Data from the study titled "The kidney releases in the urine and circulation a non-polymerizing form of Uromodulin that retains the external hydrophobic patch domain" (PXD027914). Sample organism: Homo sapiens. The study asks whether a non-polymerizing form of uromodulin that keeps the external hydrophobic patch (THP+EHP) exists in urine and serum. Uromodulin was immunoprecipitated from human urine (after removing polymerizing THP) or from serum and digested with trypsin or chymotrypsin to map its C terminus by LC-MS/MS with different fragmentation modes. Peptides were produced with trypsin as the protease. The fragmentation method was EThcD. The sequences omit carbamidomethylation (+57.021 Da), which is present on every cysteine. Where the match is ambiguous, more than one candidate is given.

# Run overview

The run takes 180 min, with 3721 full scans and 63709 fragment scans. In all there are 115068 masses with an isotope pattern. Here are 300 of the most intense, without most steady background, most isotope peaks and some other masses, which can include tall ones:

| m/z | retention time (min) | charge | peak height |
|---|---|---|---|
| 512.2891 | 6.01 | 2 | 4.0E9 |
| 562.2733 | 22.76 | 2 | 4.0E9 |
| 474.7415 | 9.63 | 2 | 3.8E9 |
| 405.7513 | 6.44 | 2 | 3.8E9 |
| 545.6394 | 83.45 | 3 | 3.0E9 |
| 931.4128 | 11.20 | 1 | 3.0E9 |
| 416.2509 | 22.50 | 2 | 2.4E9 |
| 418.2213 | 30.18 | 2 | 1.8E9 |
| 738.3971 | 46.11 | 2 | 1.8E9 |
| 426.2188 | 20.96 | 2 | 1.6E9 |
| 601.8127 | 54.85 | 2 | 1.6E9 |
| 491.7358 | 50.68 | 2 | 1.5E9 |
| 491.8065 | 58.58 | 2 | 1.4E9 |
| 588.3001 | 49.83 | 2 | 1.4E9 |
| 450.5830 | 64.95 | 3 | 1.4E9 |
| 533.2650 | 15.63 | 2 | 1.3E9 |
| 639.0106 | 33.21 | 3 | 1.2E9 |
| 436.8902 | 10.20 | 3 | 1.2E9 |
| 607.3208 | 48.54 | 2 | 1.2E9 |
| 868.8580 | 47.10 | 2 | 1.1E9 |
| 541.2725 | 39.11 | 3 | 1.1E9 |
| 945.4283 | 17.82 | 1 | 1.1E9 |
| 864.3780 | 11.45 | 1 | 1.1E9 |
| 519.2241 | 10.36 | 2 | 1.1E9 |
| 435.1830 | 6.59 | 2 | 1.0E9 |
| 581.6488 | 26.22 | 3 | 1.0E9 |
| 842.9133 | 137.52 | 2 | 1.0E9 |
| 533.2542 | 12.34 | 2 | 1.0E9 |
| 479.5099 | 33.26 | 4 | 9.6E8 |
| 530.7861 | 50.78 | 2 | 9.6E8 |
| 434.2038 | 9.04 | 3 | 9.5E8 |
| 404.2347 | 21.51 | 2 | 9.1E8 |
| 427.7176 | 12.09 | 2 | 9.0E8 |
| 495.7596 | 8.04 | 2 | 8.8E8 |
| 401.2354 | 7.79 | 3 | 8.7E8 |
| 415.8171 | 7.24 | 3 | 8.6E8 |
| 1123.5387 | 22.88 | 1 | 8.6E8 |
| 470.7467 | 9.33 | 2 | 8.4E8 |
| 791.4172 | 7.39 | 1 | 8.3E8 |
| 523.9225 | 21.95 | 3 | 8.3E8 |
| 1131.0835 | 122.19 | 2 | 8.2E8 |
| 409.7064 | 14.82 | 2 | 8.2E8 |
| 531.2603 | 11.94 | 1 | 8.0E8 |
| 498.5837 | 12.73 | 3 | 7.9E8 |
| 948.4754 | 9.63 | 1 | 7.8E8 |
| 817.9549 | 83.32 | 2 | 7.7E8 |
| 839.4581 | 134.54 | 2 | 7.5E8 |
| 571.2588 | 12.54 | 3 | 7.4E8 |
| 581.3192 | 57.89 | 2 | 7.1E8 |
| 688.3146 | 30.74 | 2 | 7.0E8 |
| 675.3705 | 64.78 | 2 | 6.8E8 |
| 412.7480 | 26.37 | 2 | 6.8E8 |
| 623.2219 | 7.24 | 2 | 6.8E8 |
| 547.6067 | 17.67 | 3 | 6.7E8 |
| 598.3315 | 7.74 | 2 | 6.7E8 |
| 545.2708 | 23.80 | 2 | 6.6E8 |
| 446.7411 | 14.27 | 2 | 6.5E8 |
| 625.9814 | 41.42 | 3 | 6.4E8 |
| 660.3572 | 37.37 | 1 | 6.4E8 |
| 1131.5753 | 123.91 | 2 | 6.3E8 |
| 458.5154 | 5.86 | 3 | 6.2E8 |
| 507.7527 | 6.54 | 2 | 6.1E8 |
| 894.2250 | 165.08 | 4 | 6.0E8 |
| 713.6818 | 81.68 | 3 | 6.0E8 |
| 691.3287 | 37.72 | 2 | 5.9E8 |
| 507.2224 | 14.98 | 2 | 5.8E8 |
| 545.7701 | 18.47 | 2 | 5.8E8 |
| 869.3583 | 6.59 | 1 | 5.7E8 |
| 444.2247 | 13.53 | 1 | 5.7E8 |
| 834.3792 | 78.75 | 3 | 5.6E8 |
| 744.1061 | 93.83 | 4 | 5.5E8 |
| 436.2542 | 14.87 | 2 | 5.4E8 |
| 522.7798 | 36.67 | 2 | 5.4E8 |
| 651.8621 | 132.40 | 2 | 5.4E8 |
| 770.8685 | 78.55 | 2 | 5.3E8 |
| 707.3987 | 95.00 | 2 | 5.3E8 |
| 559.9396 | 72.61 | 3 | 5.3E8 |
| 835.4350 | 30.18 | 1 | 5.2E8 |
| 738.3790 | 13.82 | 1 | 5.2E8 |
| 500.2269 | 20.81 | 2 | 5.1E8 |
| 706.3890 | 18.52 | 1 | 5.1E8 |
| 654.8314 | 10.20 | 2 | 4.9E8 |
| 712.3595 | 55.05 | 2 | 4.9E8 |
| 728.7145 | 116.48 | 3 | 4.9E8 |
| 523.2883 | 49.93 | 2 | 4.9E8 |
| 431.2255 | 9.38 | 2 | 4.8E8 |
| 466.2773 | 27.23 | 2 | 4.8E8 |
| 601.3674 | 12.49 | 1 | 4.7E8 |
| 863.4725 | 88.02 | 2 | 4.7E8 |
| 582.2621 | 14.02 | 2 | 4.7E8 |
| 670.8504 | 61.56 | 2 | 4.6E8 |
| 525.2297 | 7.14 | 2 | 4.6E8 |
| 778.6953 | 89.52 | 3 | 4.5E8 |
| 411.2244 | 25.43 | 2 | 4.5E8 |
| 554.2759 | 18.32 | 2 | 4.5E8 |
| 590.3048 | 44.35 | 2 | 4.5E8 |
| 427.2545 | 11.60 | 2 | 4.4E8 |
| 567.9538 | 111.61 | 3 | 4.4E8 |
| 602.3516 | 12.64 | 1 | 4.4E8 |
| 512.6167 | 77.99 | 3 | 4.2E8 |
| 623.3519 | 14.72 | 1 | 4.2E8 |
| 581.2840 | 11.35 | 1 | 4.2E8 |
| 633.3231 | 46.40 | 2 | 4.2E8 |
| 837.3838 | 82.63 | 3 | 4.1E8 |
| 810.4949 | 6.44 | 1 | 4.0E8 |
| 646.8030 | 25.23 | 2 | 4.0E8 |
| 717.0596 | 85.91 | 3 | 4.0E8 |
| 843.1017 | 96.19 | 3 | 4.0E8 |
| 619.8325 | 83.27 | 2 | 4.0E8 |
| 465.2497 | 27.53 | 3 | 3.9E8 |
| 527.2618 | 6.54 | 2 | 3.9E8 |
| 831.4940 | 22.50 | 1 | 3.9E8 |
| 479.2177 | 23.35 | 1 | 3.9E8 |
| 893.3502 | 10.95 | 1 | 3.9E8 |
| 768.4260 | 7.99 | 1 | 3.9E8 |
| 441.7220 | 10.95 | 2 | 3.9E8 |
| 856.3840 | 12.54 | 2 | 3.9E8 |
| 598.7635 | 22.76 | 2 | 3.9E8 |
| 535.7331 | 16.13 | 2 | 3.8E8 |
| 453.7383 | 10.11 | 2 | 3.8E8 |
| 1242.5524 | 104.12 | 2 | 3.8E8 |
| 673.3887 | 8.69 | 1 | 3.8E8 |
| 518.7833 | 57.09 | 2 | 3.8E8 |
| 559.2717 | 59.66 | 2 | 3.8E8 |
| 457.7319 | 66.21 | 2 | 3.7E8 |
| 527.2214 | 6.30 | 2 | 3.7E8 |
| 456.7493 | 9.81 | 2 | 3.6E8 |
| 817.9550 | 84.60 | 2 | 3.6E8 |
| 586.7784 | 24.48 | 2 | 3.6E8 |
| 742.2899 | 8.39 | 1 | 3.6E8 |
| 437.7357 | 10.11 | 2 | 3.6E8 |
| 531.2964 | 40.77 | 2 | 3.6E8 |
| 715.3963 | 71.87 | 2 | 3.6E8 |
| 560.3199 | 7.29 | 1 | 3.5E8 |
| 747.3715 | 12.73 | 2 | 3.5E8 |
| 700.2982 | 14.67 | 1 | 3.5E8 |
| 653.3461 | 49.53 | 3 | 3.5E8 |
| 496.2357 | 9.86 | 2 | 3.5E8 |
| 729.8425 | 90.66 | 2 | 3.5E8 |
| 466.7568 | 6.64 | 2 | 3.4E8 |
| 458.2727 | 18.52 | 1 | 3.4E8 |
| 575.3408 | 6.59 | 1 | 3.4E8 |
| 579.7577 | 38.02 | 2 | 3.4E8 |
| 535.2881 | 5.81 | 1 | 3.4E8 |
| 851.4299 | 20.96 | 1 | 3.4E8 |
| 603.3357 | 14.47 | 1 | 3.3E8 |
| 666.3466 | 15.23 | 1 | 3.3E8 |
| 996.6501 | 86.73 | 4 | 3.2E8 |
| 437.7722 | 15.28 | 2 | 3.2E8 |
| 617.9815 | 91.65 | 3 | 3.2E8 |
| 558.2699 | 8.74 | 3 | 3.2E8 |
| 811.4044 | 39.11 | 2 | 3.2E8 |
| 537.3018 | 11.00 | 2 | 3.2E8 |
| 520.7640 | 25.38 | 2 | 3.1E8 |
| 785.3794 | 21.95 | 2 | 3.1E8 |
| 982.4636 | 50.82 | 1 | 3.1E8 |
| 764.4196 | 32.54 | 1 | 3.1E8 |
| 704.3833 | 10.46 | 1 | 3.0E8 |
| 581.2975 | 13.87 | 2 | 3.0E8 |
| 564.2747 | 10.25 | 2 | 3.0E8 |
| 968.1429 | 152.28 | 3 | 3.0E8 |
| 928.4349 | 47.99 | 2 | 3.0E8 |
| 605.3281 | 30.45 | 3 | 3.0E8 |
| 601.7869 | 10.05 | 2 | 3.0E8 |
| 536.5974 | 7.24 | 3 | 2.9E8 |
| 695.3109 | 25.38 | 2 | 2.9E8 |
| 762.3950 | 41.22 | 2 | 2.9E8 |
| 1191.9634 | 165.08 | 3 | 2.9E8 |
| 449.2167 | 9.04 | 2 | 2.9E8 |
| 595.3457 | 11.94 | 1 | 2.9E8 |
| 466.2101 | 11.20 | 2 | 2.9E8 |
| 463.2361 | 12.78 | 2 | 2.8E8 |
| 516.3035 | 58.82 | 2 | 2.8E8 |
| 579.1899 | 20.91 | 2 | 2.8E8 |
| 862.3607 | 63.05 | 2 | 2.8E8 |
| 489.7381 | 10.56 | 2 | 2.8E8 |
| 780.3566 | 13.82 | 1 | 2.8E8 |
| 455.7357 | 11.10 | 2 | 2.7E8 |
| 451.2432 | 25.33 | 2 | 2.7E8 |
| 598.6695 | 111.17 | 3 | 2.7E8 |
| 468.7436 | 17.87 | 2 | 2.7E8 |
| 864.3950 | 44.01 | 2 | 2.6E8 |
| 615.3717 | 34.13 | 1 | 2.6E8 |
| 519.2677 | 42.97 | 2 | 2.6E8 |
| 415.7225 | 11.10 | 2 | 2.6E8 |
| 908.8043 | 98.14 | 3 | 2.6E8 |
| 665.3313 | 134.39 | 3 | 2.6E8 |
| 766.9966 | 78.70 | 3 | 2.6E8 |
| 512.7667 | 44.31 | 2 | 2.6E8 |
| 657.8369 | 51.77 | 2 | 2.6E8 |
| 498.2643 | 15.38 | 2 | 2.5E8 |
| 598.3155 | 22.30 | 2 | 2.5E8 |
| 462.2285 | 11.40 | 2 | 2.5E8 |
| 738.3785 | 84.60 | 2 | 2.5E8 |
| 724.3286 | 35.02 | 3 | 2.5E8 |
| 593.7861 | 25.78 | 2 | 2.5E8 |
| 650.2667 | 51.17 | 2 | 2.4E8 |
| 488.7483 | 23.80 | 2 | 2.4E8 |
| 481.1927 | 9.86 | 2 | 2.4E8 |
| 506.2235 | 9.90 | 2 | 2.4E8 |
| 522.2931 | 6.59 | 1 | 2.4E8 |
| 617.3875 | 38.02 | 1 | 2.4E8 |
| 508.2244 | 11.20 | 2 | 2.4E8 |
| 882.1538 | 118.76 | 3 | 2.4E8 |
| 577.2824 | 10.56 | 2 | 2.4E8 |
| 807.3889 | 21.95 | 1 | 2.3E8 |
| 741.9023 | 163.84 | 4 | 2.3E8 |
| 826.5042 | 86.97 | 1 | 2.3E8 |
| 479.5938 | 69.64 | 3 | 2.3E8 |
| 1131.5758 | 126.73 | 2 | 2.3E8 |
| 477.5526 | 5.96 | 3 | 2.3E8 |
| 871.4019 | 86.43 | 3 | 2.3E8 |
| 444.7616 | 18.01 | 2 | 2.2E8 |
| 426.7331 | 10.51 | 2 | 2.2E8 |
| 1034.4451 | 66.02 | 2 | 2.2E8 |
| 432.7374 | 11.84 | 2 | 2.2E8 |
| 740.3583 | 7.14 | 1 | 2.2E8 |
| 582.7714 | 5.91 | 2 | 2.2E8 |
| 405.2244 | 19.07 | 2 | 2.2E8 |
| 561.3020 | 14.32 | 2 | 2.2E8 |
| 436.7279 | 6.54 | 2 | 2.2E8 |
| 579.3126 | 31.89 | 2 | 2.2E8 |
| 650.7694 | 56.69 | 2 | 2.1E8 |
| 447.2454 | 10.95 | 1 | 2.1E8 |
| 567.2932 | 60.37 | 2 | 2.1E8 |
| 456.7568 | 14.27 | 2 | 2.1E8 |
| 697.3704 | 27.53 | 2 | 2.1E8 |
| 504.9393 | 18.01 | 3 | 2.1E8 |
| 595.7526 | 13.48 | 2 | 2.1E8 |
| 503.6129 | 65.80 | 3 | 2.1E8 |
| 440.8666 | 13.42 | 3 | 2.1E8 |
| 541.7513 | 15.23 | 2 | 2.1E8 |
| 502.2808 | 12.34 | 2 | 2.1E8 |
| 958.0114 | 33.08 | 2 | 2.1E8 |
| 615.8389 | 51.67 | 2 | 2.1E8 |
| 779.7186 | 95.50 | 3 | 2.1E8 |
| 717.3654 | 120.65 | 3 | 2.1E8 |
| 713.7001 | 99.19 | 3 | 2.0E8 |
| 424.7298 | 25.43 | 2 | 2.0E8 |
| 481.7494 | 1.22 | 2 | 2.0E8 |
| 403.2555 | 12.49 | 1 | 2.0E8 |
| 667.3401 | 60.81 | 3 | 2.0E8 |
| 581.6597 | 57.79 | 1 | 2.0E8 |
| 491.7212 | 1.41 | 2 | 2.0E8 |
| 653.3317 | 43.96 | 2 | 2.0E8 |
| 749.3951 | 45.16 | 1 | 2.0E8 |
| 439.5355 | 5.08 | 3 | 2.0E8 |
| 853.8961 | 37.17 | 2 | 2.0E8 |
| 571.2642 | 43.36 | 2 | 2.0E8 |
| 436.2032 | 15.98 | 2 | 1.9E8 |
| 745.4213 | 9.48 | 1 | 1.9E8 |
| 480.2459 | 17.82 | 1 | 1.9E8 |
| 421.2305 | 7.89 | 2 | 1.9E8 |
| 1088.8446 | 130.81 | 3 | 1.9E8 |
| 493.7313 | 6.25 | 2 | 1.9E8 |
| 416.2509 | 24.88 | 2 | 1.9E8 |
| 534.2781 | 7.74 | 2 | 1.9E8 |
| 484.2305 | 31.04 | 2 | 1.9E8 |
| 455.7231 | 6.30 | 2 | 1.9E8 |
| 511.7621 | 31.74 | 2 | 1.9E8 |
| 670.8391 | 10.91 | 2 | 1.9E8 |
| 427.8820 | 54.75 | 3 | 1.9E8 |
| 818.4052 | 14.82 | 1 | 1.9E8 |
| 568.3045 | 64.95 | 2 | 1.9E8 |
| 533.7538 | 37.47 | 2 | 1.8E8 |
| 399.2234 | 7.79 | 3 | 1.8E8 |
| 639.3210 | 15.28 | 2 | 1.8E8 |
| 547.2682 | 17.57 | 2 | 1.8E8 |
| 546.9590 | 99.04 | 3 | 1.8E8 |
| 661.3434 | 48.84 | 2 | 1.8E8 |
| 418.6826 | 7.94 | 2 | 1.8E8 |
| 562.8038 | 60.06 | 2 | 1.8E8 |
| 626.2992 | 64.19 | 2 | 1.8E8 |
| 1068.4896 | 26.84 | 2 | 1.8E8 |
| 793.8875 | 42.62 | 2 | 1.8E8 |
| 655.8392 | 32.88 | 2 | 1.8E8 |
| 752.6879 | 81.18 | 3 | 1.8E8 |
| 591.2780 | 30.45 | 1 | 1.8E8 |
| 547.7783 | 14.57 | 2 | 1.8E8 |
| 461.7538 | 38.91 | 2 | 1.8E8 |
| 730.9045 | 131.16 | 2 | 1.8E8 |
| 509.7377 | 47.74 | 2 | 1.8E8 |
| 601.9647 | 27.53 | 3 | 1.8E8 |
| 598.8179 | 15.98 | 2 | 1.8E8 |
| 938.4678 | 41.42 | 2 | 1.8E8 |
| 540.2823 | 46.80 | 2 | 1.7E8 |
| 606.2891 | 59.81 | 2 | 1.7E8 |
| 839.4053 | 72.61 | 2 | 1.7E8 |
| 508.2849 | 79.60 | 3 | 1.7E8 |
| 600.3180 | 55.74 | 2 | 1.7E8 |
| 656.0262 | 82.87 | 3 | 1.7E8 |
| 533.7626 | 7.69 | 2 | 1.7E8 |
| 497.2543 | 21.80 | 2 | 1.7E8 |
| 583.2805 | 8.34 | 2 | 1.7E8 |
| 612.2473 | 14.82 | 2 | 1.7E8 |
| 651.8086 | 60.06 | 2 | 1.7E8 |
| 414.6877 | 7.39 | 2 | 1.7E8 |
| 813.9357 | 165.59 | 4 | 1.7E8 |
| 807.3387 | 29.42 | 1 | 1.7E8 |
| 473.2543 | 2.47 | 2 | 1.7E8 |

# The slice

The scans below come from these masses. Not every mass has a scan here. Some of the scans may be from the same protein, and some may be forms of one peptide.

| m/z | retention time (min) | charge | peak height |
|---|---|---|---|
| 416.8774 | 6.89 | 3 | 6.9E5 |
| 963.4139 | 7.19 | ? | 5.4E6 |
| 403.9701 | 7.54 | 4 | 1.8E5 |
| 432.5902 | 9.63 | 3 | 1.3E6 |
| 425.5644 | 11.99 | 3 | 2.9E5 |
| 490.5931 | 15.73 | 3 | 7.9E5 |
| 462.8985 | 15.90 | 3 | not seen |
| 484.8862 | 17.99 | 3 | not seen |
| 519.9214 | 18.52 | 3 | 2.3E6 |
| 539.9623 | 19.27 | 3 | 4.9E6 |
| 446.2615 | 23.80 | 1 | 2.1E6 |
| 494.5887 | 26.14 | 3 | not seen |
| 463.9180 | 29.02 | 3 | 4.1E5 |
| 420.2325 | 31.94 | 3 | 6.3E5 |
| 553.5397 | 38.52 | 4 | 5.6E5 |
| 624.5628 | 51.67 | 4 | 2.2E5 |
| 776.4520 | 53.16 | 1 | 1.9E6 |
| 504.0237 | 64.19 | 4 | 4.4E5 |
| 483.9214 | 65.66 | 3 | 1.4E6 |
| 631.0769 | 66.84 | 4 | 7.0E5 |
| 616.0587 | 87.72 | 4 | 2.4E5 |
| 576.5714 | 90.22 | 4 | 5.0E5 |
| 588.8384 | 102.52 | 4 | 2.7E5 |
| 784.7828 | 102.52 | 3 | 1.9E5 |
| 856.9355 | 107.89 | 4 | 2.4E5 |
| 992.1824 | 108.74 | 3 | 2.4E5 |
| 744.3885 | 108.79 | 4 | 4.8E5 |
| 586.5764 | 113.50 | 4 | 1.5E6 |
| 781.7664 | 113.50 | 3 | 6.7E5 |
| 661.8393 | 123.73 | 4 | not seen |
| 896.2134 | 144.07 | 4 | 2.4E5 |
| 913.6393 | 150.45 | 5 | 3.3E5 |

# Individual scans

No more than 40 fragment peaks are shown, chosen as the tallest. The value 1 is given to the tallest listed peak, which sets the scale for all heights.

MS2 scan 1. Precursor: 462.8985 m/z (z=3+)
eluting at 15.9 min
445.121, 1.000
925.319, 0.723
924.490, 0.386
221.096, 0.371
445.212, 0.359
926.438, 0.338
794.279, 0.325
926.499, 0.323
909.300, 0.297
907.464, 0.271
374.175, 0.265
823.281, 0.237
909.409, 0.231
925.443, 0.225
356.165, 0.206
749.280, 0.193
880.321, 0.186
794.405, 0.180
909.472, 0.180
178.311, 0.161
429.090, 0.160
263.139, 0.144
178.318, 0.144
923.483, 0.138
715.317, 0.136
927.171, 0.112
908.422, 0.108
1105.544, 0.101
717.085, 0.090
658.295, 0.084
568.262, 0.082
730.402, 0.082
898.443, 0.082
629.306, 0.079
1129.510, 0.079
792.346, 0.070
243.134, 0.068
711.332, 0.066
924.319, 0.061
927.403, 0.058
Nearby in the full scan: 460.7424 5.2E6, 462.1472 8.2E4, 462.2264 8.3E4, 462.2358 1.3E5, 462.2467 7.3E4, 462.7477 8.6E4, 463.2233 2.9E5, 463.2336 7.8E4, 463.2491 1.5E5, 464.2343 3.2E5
Possible identities:
1. HQYPDGEVWKK | 90%
Peak annotations: 629.306 (c10++), 658.295 (c5), 715.317 (c6), 730.402 (z6), 1105.544 (z9), 1129.510 (c9)

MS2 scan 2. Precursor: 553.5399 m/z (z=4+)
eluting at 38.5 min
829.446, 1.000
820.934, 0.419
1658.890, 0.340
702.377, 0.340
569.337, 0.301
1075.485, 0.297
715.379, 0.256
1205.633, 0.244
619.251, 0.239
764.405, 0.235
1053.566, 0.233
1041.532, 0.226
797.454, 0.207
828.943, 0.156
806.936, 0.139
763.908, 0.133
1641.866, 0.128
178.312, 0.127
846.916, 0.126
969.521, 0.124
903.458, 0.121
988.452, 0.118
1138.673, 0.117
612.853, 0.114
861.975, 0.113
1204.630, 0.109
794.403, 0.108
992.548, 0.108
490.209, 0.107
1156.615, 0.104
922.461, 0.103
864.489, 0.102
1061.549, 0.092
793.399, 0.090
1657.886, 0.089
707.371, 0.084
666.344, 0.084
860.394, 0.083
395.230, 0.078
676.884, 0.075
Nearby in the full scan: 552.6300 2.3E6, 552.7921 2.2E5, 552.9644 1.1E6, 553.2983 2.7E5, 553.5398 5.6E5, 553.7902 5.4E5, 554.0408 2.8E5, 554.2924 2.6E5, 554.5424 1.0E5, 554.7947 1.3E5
Possible identities:
1. CPSQEQIQSRPVQHLIYK | 99%
Peak annotations: 490.209 (c4), 569.337 (z9++), 612.853 (z10++), 619.251 (c5), 676.884 (z11++), 797.454 (z13++), 846.916 (c14++), 860.394 (c7), 861.975 (z14++), 903.458 (c15++), 969.521 (z16++), 988.452 (c8), 1041.532 (c17++), 1075.485 (c9), 1138.673 (z9+H)

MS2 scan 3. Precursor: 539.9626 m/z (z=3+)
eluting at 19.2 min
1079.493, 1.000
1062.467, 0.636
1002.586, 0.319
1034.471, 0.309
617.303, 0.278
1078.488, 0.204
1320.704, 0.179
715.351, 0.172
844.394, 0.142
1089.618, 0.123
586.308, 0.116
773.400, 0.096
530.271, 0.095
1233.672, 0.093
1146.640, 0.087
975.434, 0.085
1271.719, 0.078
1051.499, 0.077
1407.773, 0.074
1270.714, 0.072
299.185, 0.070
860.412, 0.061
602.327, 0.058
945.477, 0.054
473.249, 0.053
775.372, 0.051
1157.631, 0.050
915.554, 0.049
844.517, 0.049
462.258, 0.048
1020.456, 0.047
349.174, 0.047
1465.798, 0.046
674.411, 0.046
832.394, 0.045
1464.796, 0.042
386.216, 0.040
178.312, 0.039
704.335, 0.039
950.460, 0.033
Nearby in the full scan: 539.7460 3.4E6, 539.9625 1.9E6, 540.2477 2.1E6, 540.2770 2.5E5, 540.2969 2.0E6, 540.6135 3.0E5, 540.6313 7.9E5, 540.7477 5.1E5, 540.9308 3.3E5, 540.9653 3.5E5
Possible identities:
1. HGHLVILGASSGSSAPK | 99%
Peak annotations: 299.185 (z3), 349.174 (c3), 386.216 (z4), 462.258 (c4), 473.249 (z5), 530.271 (z6), 617.303 (z7), 674.411 (c6), 704.335 (z8), 775.372 (z9), 832.394 (z10), 844.517 (c8), 915.554 (c9), 945.477 (z11), 1002.586 (c10), 1089.618 (c11), 1146.640 (c12), 1157.631 (z13), 1233.672 (c13), 1270.714 (z14), 1271.719 (z14+H), 1320.704 (c14), 1407.773 (z15), 1464.796 (z16), 1465.798 (z16+H)

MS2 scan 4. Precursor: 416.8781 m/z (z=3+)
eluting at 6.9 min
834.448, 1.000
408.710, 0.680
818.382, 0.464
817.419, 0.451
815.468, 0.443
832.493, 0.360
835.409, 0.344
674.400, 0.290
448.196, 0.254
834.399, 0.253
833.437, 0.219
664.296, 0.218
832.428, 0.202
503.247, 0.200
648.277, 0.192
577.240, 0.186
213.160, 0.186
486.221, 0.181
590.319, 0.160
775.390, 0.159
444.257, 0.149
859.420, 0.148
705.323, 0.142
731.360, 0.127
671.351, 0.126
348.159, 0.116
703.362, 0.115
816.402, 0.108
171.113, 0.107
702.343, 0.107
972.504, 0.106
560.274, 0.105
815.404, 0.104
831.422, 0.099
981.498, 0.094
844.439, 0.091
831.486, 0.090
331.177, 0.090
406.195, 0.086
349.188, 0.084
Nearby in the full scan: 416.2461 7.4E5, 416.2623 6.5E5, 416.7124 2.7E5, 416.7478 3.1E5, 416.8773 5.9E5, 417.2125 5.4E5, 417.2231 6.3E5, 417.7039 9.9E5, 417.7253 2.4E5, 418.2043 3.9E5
Possible identities:
1. NHHVPEQLM(+15.99)K | 90%
Peak annotations: 406.195 (c3), 560.274 (c9++), 731.360 (c6), 844.439 (z7), 859.420 (c7), 972.504 (c8), 981.498 (z8)

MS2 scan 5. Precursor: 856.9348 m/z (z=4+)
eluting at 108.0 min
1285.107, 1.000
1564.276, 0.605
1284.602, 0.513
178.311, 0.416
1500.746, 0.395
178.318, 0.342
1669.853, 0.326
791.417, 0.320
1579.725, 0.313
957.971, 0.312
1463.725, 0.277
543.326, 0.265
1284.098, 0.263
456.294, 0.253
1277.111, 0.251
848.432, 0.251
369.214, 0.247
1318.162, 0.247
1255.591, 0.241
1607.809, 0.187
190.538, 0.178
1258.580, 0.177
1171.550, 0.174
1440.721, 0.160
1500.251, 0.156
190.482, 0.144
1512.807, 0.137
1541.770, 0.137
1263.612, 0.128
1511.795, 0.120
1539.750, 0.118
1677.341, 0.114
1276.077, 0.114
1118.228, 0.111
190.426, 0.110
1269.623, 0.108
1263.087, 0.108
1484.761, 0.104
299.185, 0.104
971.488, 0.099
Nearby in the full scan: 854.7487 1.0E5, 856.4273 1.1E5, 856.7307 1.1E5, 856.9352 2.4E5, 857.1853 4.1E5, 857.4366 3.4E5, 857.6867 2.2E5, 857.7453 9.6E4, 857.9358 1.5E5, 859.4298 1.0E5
Possible identities:
1. GHHILSETELHVNDVDTDVAHISFTLTQAPK | 60%
2. something unlisted | 40%
Peak annotations: 299.185 (z3), 791.417 (c7), 957.971 (c17++), 971.488 (z18++), 1318.162 (z24++), 1484.761 (c13), 1500.251 (c27++), 1500.746 (c27++ 13C), 1511.795 (z14), 1512.807 (z14+H), 1564.276 (c28++), 1607.809 (z29++)

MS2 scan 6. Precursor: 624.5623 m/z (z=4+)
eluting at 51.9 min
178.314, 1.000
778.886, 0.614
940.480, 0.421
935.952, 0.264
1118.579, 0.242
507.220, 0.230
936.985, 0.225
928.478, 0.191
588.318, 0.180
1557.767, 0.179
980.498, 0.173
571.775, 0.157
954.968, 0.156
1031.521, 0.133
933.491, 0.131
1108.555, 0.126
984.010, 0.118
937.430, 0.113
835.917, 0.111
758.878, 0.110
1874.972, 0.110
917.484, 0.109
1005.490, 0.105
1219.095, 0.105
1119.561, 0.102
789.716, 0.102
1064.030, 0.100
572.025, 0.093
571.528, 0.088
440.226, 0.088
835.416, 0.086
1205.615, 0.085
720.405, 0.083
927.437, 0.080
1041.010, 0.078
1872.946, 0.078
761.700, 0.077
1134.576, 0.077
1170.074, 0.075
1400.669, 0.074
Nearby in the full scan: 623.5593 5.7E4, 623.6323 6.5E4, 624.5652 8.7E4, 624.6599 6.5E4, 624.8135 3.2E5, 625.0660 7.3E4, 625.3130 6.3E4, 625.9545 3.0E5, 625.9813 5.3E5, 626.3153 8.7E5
Possible identities:
1. LVPCTAPSHQEYRLPVTCNPR | 99%
Peak annotations: 571.528 (y19++++), 571.775 (y19++++ 13C), 572.025 (y19++++ 13C2), 588.318 (c5), 758.878 (z12++), 761.700 (y19+++), 778.886 (c13++), 835.416 (y13++), 835.917 (y13++ 13C), 933.491 (c16++), 940.480 (z8), 954.968 (z16++), 980.498 (c9), 984.010 (c17++), 1005.490 (z17++), 1064.030 (c18++), 1108.555 (c10), 1400.669 (c12)

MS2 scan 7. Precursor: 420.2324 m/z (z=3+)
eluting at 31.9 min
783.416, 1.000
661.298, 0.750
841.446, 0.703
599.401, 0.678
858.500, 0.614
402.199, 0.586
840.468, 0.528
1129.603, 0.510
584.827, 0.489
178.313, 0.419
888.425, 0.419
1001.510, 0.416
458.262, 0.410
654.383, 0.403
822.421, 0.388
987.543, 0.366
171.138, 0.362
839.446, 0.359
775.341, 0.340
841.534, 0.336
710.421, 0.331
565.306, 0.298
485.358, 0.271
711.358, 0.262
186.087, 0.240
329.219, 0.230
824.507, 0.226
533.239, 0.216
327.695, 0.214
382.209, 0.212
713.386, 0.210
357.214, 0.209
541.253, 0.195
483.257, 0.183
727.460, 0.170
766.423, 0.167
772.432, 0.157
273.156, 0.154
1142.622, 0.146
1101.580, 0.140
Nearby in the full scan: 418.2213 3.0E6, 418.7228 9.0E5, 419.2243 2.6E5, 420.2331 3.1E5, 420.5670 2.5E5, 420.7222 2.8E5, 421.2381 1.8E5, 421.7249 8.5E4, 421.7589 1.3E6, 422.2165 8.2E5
Possible identities:
1. TGPEMQNILKK | 99%
Peak annotations: 273.156 (c3), 402.199 (c4), 485.358 (z4), 533.239 (c5), 565.306 (c10++), 599.401 (z5), 661.298 (c6), 727.460 (z6), 775.341 (c7), 858.500 (z7), 888.425 (c8), 987.543 (z8), 1001.510 (c9), 1129.603 (c10), 1142.622 (z10+H)

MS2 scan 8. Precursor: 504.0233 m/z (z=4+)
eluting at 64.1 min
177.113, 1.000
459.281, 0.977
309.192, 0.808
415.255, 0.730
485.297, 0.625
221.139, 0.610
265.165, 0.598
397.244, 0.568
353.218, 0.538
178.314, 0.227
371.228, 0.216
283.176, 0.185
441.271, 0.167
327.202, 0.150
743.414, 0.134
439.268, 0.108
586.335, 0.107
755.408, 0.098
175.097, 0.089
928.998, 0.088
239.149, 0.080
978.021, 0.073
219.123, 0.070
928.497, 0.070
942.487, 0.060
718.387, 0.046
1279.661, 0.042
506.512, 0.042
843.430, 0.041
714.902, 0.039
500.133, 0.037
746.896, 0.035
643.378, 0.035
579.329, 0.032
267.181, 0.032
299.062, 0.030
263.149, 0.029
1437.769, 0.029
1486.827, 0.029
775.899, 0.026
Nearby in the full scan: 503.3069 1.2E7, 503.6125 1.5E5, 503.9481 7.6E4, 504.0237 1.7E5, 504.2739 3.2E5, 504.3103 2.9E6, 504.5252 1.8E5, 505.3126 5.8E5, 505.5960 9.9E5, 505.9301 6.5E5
Possible identities:
1. IHPVDRLPPELGSGCPLR | 90%
Peak annotations: 579.329 (c5), 586.335 (c10++), 714.902 (c13++), 743.414 (c14++), 775.899 (z14++), 843.430 (z8), 928.497 (c17++), 928.998 (c17++ 13C), 942.487 (z17++), 1279.661 (z12)

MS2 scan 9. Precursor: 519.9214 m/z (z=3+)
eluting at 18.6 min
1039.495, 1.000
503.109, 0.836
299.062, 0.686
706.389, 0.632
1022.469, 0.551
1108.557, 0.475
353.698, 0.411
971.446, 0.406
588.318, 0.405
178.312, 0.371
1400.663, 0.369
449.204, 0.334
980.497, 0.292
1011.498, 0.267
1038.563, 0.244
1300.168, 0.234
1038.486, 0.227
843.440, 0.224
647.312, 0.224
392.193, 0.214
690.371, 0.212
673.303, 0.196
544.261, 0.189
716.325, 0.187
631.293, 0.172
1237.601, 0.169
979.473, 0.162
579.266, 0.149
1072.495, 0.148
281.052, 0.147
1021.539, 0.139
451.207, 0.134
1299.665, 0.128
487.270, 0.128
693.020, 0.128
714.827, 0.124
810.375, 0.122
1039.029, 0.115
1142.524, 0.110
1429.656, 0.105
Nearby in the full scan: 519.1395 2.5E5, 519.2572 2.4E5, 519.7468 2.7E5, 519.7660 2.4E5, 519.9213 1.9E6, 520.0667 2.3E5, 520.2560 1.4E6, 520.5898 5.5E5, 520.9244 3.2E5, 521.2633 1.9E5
Against scan 6, the neutral mass is about 937.48 Da lighter. Shared peaks include that scan's c5, c9, c10 and c12. Shifted by that mass, divided by the ion's charge: that scan's y19+++ to 449.204 (y11+++ here).
Possible identities:
1. LVPCTAPSHQEYR | 99%
Peak annotations: 449.204 (y11+++), 451.207 (z3), 487.270 (c4), 579.266 (z4), 588.318 (c5), 673.303 (y11++), 714.827 (z12++), 716.325 (z5), 843.440 (c8), 971.446 (z8), 980.497 (c9), 1072.495 (z9), 1108.557 (c10), 1237.601 (c11), 1400.663 (c12), 1429.656 (z12+H)

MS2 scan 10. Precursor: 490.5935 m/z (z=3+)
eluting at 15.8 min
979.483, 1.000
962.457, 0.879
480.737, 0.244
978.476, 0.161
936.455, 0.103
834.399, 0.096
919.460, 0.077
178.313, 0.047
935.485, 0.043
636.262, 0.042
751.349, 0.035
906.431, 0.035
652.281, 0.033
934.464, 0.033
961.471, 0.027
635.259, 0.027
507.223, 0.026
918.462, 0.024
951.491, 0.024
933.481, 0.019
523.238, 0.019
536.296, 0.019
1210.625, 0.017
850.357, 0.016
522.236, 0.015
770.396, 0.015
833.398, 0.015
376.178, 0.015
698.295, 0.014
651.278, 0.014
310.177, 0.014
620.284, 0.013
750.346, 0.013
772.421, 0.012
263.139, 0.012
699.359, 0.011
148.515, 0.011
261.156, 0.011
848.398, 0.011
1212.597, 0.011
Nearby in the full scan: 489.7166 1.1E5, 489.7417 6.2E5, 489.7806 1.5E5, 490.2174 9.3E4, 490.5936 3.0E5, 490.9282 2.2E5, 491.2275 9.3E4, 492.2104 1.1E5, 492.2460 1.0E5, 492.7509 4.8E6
Possible identities:
1. DKEPLTAYNYKK | 90%
Peak annotations: 261.156 (c2), 536.296 (z4), 699.359 (z5), 770.396 (z6), 772.421 (c7), 918.462 (b8), 935.485 (c8), 1210.625 (z10), 1212.597 (c10)

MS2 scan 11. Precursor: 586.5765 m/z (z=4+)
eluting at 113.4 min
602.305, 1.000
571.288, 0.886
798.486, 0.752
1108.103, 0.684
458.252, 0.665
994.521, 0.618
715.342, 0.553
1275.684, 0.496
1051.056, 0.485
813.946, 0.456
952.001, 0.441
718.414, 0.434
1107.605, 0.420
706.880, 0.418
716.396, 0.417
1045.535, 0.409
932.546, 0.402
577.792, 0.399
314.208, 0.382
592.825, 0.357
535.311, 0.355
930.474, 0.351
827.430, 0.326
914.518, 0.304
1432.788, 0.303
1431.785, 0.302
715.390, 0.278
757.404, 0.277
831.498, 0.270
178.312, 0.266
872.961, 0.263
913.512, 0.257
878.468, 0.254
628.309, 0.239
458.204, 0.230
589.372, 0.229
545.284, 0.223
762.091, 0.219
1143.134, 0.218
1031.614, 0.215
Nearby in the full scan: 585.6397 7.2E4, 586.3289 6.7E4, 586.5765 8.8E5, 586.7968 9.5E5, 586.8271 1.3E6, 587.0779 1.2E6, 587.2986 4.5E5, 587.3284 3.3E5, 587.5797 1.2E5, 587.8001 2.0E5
Possible identities:
1. LITPFELTVEDRDTPDKLLK | 99%
Peak annotations: 314.208 (internal LTV), 535.311 (z9++), 589.372 (c5), 592.825 (z10++), 706.880 (z12++), 716.396 (c12++), 718.414 (c6), 757.404 (z13++), 798.486 (z7), 813.946 (z14++), 831.498 (c7), 872.961 (c15++), 878.468 (z15++), 913.512 (z8), 914.518 (z8+H), 930.474 (c16++), 932.546 (c8), 952.001 (z16++), 994.521 (c17++), 1031.614 (c9), 1051.056 (c18++), 1107.605 (c19++), 1108.103 (c19++ 13C), 1275.684 (c11), 1431.785 (c12), 1432.788 (c12 13C)

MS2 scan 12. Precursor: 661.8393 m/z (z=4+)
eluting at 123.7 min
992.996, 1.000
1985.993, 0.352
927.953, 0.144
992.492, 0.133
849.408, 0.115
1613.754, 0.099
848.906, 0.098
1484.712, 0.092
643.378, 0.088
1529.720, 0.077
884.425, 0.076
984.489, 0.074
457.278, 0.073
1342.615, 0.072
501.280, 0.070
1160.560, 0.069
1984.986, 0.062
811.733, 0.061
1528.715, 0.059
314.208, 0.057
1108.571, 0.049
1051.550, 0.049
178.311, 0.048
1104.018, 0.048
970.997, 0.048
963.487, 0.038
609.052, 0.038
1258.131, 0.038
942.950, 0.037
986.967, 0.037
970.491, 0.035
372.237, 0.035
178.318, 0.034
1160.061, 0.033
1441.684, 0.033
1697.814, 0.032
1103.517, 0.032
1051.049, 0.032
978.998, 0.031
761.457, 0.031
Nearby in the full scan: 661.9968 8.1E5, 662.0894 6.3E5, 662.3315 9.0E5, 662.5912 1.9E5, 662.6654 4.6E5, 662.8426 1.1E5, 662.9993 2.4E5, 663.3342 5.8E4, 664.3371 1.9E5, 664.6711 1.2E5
Possible identities:
1. VLPLAYSQETVSFYEDLKNHYK | 60%
2. something unlisted | 40%
Peak annotations: 761.457 (c7), 942.950 (z15++), 1051.049 (c18++), 1051.550 (c18++ 13C), 1103.517 (z18++), 1104.018 (z18++ 13C), 1160.061 (z19++), 1160.560 (z19++ 13C), 1258.131 (c21++)

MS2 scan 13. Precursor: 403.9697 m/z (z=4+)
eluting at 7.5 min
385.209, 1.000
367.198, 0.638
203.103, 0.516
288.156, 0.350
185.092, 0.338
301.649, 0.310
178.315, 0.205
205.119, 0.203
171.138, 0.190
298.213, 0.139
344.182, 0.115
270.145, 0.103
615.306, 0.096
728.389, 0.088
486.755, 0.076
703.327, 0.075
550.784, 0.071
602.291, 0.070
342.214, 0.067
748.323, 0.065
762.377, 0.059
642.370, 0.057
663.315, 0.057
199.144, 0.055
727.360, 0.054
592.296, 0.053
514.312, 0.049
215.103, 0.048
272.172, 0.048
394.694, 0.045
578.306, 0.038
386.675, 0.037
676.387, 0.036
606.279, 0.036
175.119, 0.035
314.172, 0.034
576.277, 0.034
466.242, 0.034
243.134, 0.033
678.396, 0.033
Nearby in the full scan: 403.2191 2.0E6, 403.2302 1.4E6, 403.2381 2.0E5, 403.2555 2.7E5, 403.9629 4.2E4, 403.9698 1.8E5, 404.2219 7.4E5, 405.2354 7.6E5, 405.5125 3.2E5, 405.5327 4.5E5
Possible identities:
1. QTHPPHEKQELLR | 90%
Peak annotations: 175.119 (y1), 486.755 (c8++), 514.312 (z4), 550.784 (c9++), 578.306 (c5), 615.306 (c10++), 642.370 (z5), 728.389 (c12++)

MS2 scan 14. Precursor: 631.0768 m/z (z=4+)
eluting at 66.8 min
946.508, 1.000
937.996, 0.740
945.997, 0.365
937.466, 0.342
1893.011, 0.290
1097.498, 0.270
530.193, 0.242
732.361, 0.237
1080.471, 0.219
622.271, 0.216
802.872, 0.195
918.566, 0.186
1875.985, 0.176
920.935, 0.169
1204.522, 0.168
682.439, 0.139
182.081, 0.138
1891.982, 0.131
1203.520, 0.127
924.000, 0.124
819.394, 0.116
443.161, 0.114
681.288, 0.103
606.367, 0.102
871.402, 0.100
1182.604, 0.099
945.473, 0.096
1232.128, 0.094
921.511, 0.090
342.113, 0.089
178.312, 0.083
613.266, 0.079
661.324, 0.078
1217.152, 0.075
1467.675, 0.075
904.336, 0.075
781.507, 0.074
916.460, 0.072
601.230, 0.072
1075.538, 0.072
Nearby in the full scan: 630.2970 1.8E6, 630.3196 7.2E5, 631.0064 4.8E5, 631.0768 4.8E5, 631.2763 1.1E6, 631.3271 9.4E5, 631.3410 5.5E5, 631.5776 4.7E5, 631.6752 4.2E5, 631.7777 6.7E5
Possible identities:
1. SLTDSCSLEVSDRHHVVPITLR | 90%
Peak annotations: 606.367 (z10++), 681.288 (c6), 682.439 (z6), 781.507 (z7), 802.872 (c14++), 871.402 (c15++), 918.566 (z8), 920.935 (c16++), 921.511 (z16++), 1075.538 (c19++), 1182.604 (c21++), 1467.675 (c13)

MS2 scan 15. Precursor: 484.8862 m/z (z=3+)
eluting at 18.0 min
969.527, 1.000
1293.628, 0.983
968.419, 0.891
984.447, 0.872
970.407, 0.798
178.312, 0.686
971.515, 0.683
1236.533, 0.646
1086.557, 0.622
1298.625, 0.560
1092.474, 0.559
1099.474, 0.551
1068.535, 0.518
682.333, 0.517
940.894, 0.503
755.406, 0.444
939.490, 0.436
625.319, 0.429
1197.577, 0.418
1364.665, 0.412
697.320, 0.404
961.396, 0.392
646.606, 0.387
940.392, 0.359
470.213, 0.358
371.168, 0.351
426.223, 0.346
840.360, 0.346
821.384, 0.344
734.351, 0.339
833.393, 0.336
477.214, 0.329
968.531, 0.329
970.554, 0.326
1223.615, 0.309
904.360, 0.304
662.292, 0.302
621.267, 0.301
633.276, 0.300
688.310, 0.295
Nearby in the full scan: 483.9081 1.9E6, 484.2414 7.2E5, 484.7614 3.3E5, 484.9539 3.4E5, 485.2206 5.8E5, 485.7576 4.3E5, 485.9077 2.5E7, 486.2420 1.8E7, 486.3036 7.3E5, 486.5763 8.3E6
Possible identities:
1. SSPSTGSLDSGNESK | 60%
2. something unlisted | 40%
Peak annotations: 833.393 (z8), 1236.533 (c13)

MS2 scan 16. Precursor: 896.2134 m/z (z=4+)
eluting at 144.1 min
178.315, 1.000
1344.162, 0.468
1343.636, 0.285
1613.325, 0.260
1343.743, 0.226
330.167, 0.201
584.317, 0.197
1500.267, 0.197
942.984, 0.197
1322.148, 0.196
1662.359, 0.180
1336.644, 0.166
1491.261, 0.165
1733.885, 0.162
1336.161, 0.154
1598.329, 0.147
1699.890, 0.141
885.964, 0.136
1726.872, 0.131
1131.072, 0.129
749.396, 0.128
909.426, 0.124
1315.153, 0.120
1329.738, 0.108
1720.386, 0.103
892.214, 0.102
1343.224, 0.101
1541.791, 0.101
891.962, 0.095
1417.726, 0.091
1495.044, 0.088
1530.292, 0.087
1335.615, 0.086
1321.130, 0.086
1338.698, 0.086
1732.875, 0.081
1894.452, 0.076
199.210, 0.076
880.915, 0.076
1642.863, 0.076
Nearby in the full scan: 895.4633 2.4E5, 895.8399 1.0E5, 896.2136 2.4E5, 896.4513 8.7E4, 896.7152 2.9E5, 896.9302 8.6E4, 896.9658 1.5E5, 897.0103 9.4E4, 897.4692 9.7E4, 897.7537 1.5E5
Possible identities:
1. AGNVAPGTFTLYLHPVDNQPPEILNTGFTIQEK | 90%
Peak annotations: 584.317 (c7), 749.396 (z6), 885.964 (c17++), 891.962 (precursor-NH3++++), 892.214 (precursor-NH3++++ 13C), 942.984 (c18++), 1131.072 (z20++), 1338.698 (c25++), 1417.726 (c27++), 1491.261 (c28++), 1500.267 (z26++), 1541.791 (c29++), 1598.329 (c30++), 1662.359 (c31++), 1699.890 (z15+H), 1726.872 (c32++)

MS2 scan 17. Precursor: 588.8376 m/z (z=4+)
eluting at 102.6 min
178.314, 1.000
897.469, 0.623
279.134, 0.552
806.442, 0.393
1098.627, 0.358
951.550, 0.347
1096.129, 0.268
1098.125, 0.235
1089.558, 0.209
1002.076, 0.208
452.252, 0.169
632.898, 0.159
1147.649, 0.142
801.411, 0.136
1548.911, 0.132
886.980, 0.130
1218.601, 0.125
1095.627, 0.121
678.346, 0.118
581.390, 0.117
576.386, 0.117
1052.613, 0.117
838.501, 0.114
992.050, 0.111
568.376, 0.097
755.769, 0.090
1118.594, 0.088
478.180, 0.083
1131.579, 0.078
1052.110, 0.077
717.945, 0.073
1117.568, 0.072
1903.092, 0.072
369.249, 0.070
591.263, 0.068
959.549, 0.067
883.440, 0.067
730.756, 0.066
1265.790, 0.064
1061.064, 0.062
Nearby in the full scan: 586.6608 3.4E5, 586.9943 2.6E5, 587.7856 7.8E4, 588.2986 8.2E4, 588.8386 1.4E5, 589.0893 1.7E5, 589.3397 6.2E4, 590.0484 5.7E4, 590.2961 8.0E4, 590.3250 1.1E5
Possible identities:
1. FSVTEPKEPGESVVIRIPVIR | 99%
Peak annotations: 369.249 (z6++), 452.252 (c4), 568.376 (z10++), 576.386 (y10++), 581.390 (z5), 632.898 (z11++), 678.346 (c6), 717.945 (y13++), 806.442 (c7), 838.501 (z15++), 886.980 (c16++), 951.550 (z17++), 992.050 (c18++), 1002.076 (z18++), 1089.558 (c10), 1098.125 (c20++), 1098.627 (c20++ 13C), 1218.601 (c11), 1265.790 (z11+H), 1548.911 (z14+H), 1903.092 (z17+H)

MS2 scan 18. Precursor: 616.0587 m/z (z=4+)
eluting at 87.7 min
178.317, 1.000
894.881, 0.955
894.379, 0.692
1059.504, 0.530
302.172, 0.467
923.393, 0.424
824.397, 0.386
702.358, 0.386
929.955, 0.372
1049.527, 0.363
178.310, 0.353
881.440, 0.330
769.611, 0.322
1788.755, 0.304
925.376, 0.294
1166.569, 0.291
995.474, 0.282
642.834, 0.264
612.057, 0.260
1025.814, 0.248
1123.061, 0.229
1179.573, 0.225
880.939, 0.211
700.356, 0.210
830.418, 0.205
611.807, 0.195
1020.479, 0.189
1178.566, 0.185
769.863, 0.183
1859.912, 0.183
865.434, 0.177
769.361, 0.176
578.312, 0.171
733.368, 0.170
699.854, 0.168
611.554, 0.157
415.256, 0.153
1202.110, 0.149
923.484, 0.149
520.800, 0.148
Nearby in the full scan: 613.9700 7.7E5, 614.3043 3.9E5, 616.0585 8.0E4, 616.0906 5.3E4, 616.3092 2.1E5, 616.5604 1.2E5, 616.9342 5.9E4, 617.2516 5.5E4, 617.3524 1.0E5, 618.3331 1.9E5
Possible identities:
1. EAFTVHLKPDENM(+15.99)IAEMQLTK | 98%
Peak annotations: 520.800 (c9++), 578.312 (c10++), 611.554 (precursor-H2O++++), 611.807 (precursor-NH3++++), 612.057 (precursor-NH3++++ 13C), 642.834 (c11++), 699.854 (c12++), 700.356 (c12++ 13C), 702.358 (c6), 733.368 (z6), 824.397 (z14++), 865.434 (c15++), 880.939 (z15++), 881.440 (z15++ 13C), 929.955 (c16++), 995.474 (c17++), 1049.527 (z18++), 1059.504 (c18++), 1123.061 (z19++), 1178.566 (z10), 1179.573 (z10+H)

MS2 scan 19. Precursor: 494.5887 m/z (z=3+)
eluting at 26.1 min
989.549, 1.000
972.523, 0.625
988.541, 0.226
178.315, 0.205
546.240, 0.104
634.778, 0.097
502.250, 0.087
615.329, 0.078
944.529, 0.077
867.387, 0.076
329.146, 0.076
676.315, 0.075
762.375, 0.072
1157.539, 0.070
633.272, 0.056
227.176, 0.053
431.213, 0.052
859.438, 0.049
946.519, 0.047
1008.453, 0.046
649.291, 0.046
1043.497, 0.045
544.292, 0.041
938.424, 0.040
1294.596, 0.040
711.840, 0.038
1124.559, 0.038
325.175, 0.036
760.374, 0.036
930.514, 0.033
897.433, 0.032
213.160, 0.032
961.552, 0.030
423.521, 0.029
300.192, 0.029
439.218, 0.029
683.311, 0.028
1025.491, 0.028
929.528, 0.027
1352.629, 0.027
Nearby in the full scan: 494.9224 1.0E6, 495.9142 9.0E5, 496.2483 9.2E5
Possible identities:
1. LDDGRWHQVEVK | 90%
Peak annotations: 760.374 (c6), 897.433 (c7), 1025.491 (c8), 1124.559 (c9)

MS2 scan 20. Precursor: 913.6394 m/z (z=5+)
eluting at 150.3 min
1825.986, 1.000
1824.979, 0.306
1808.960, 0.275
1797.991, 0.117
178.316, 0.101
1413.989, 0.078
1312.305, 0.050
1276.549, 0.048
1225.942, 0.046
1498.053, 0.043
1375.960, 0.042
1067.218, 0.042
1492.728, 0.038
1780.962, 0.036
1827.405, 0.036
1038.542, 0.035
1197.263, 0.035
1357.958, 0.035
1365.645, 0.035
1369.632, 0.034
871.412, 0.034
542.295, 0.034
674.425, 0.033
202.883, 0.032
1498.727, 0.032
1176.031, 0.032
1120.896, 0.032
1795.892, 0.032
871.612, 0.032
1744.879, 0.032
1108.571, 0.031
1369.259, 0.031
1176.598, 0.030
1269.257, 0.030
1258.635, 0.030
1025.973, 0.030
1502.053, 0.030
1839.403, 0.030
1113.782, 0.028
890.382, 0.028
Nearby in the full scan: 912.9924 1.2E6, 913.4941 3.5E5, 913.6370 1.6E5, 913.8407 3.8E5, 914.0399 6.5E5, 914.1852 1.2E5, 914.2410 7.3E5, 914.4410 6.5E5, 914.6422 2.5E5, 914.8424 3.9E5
Possible identities:
1. VLPLAYSQETVSFYEDLKNHYKDILQSCQTSEECELAR | 60%
2. something unlisted | 40%
Peak annotations: 674.425 (c6), 890.382 (z7), 1025.973 (z17++), 1067.218 (c27+++), 1176.031 (z19++), 1176.598 (c20++), 1225.942 (c31+++), 1375.960 (z34+++), 1744.879 (c15)

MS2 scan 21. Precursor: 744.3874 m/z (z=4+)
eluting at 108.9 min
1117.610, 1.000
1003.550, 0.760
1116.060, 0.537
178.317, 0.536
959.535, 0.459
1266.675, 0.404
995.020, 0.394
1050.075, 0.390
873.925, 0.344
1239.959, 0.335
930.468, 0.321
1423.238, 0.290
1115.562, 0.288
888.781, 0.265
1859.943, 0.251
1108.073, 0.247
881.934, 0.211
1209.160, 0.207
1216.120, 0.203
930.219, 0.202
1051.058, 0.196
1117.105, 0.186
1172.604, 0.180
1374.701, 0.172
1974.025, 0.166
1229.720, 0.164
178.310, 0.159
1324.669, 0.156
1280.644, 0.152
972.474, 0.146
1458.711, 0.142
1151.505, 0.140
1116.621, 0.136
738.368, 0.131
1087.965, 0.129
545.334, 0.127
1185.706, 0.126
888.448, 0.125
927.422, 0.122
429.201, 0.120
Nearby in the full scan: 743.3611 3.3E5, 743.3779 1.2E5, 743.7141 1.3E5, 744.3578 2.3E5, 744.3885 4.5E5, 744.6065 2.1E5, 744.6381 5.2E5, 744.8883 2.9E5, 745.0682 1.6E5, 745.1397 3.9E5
Possible identities:
1. LVVSESENKLITPFELTVEDRDTPDK | 99%
Peak annotations: 545.334 (c5), 873.925 (z15++), 881.934 (y15++), 888.448 (y23+++), 888.781 (y23+++ 13C), 930.468 (z16++), 959.535 (c17++), 995.020 (y17++), 1003.550 (c9), 1051.058 (z18++), 1108.073 (z19++), 1172.604 (z20++), 1209.160 (c21++), 1216.120 (z21++), 1229.720 (c11), 1266.675 (c22++), 1280.644 (z22++), 1423.238 (c25++), 1859.943 (z16), 1974.025 (z17+H)

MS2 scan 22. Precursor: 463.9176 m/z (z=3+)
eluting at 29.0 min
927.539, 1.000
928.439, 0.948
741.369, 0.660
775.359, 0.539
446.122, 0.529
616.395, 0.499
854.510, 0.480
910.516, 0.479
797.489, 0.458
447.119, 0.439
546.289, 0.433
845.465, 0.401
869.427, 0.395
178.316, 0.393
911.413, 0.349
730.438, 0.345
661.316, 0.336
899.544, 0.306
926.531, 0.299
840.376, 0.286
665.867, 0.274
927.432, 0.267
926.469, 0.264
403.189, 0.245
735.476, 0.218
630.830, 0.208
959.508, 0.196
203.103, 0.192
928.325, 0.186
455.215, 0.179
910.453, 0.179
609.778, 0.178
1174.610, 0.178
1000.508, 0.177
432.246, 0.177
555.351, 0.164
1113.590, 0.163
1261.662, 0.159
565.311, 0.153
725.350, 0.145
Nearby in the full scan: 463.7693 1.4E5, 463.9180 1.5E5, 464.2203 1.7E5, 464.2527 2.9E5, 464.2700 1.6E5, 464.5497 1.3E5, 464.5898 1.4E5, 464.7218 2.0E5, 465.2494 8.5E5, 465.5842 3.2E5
Possible identities:
1. LSDVNDNKPIFK | 99%
Peak annotations: 432.246 (c4), 546.289 (c5), 616.395 (z5), 630.830 (c11++), 661.316 (c6), 730.438 (z6), 775.359 (c7), 845.465 (z7), 959.508 (z8), 1000.508 (c9), 1113.590 (c10), 1174.610 (z10+H)

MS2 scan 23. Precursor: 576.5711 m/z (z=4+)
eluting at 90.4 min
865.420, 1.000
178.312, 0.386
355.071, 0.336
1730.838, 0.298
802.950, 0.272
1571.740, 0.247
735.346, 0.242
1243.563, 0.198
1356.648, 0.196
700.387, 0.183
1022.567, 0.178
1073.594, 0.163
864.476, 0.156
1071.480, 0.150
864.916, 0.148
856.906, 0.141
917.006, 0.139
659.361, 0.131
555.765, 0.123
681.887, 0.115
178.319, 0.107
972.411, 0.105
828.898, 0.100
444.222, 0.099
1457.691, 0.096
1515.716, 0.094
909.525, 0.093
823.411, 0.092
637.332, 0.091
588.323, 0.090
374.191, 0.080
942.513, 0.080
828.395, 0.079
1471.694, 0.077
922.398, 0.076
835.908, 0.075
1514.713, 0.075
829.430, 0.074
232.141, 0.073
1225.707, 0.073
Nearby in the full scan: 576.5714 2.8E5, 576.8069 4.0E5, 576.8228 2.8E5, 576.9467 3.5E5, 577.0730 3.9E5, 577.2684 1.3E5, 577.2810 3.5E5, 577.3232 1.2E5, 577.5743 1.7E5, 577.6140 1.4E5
Possible identities:
1. VSGQILHVGGLFHLEDIKQGR | 90%
Peak annotations: 232.141 (y2), 681.887 (c13++), 700.387 (z6), 802.950 (c15++), 829.430 (z7), 917.006 (c17++), 942.513 (z8), 1022.567 (z18++), 1073.594 (c20++), 1225.707 (c12)

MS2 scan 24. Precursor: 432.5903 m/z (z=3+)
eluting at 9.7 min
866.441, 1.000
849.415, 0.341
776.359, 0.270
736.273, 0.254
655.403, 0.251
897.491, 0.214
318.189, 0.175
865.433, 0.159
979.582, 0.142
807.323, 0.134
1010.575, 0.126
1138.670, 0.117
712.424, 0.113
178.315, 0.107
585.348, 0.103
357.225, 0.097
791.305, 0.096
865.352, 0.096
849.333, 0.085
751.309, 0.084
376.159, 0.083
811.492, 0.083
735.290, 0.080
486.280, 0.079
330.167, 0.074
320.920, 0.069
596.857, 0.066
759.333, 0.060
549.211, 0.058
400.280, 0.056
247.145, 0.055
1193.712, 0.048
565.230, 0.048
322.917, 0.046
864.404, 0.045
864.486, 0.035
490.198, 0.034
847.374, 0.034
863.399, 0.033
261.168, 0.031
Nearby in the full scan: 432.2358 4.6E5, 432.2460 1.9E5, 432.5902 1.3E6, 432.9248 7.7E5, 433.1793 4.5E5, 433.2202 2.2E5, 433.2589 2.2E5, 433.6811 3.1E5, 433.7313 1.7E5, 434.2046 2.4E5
Possible identities:
1. SRGAPVGSPALKR | 99%
Peak annotations: 261.168 (c2), 318.189 (c3), 400.280 (z3), 486.280 (c5), 585.348 (c6), 596.857 (z12++), 655.403 (z6), 712.424 (z7), 811.492 (z8), 897.491 (c10), 979.582 (z10), 1010.575 (c11), 1138.670 (c12), 1193.712 (z12+H)

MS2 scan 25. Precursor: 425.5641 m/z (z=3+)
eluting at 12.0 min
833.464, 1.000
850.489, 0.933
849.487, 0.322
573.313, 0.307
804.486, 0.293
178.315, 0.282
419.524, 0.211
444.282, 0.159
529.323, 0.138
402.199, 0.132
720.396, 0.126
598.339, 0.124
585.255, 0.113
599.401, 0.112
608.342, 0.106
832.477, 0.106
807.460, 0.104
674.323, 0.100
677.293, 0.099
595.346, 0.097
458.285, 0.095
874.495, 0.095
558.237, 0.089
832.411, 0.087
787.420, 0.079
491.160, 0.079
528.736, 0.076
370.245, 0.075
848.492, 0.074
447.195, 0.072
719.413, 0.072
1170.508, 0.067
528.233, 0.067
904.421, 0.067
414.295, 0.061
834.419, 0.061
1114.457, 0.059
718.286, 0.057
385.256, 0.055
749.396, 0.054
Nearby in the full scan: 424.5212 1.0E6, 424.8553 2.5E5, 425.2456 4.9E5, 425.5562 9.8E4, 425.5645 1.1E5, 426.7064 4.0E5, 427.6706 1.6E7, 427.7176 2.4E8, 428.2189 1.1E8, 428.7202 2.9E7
Relative to scan 7, this peptide measures about 16.00 Da heavier. The peaks in common include that scan's c4 and z5. Moved by the same mass: that scan's c6 to 677.293, c8 to 904.421, z7 to 874.495.
Possible identities:
1. TGPEM(+15.99)QNILKK | 90%
Peak annotations: 402.199 (c4), 599.401 (z5), 677.293 (c6), 874.495 (z7), 904.421 (c8)

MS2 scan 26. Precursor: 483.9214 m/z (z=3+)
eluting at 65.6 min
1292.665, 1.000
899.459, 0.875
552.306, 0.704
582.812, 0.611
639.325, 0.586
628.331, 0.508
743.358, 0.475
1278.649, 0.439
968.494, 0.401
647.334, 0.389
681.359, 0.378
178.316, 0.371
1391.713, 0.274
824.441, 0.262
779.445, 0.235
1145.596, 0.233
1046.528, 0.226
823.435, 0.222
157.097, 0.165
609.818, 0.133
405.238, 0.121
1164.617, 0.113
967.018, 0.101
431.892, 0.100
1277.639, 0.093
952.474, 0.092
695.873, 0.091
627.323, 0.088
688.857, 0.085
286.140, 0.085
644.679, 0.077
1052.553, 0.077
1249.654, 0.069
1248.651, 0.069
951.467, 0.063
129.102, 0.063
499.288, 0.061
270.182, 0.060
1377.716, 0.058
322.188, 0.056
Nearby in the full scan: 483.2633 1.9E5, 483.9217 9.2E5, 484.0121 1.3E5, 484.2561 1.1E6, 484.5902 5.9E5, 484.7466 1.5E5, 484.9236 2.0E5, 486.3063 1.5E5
Possible identities:
1. GVEPVEDRFVFR | 99%
Peak annotations: 129.102 (a2), 157.097 (b2), 286.140 (b3), 322.188 (y2), 405.238 (z3), 431.892 (y10+++), 499.288 (c5), 552.306 (z4), 582.812 (y9++), 627.323 (c6-H), 628.331 (c6), 639.325 (z10++), 647.334 (y10++), 688.857 (z11++), 743.358 (c7), 823.435 (z6), 824.441 (z6+H), 899.459 (c8), 951.467 (y7-NH3), 952.474 (z7), 968.494 (y7), 1046.528 (c9), 1052.553 (z8+H), 1145.596 (c10), 1164.617 (y9), 1277.639 (z10), 1278.649 (z10+H), 1292.665 (c11), 1377.716 (z11+H)

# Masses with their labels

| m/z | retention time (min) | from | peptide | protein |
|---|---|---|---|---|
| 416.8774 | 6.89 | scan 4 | NHHVPEQLM(+15.99)K | CDH19 |
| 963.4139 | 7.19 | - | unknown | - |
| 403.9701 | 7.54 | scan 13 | QTHPPHEKQELLR | FREM2 |
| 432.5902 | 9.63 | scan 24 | SRGAPVGSPALKR | FREM2 |
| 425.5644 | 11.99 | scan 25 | TGPEM(+15.99)QNILKK | MINPP1 |
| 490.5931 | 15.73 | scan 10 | DKEPLTAYNYKK | MINPP1 |
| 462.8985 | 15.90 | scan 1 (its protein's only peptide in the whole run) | HQYPDGEVWKK | ENOSF1 (rests on one peptide) |
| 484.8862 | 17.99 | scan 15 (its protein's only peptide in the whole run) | SSPSTGSLDSGNESK (uncertain) | ACAP2, if the peptide is right (rests on one peptide) |
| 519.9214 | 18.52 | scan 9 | LVPCTAPSHQEYR | FREM2 |
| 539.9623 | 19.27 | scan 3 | HGHLVILGASSGSSAPK | FREM2 |
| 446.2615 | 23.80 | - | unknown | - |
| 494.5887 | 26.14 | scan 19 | LDDGRWHQVEVK | SHBG |
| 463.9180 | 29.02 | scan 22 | LSDVNDNKPIFK | CDH19 |
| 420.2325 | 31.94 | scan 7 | TGPEMQNILKK | MINPP1 |
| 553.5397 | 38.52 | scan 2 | CPSQEQIQSRPVQHLIYK | FGL2 |
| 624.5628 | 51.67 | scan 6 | LVPCTAPSHQEYRLPVTCNPR | FREM2 |
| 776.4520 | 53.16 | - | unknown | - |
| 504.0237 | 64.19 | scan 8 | IHPVDRLPPELGSGCPLR | FREM2 |
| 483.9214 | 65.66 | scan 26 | GVEPVEDRFVFR | FREM2 |
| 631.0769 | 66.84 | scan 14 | SLTDSCSLEVSDRHHVVPITLR | FREM2 |
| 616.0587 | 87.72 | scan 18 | EAFTVHLKPDENM(+15.99)IAEMQLTK | FREM2 |
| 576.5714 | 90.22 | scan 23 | VSGQILHVGGLFHLEDIKQGR | FREM2 |
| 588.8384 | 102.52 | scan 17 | FSVTEPKEPGESVVIRIPVIR | FREM2 |
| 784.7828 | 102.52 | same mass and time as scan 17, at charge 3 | FSVTEPKEPGESVVIRIPVIR | FREM2 |
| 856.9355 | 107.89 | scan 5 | GHHILSETELHVNDVDTDVAHISFTLTQAPK (uncertain) | FREM2, if the peptide is right |
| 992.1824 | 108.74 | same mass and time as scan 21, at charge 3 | LVVSESENKLITPFELTVEDRDTPDK | FREM2 |
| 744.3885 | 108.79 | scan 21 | LVVSESENKLITPFELTVEDRDTPDK | FREM2 |
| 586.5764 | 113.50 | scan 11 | LITPFELTVEDRDTPDKLLK | FREM2 |
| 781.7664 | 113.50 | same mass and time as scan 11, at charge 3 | LITPFELTVEDRDTPDKLLK | FREM2 |
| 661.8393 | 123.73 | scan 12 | VLPLAYSQETVSFYEDLKNHYK (uncertain) | MINPP1, if the peptide is right |
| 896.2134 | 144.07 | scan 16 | AGNVAPGTFTLYLHPVDNQPPEILNTGFTIQEK | FREM2 |
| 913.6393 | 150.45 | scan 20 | VLPLAYSQETVSFYEDLKNHYKDILQSCQTSEECELAR (uncertain) | MINPP1, if the peptide is right |

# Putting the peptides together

- Scans 3, 6, 8, 9, 11, 13, 14, 16, 17, 18, 21, 23, 24 and 26: 14 peptides of FRAS1-related extracellular matrix protein 2 (FREM2, Q5SZK8). These scans cover residues 288-300, 489-505, 614-626, 693-710, 810-842, 879-899, 909-930, 1155-1166, 1541-1569, 2258-2278, 2335-2355 and 2815-2835 of its 3169 residues. Scan 5 may belong here too.
- Scans 4 and 22: 2 peptides of Cadherin-19 (CDH19, Q9H159). These scans cover residues 246-257 and 338-347 of its 772 residues.
- Scans 7, 10 and 25: 2 peptides of Multiple inositol polyphosphate phosphatase 1 (MINPP1, Q9UNW1). These scans cover residues 254-264 and 386-397 of its 487 residues. Scans 12 and 20 may belong here too.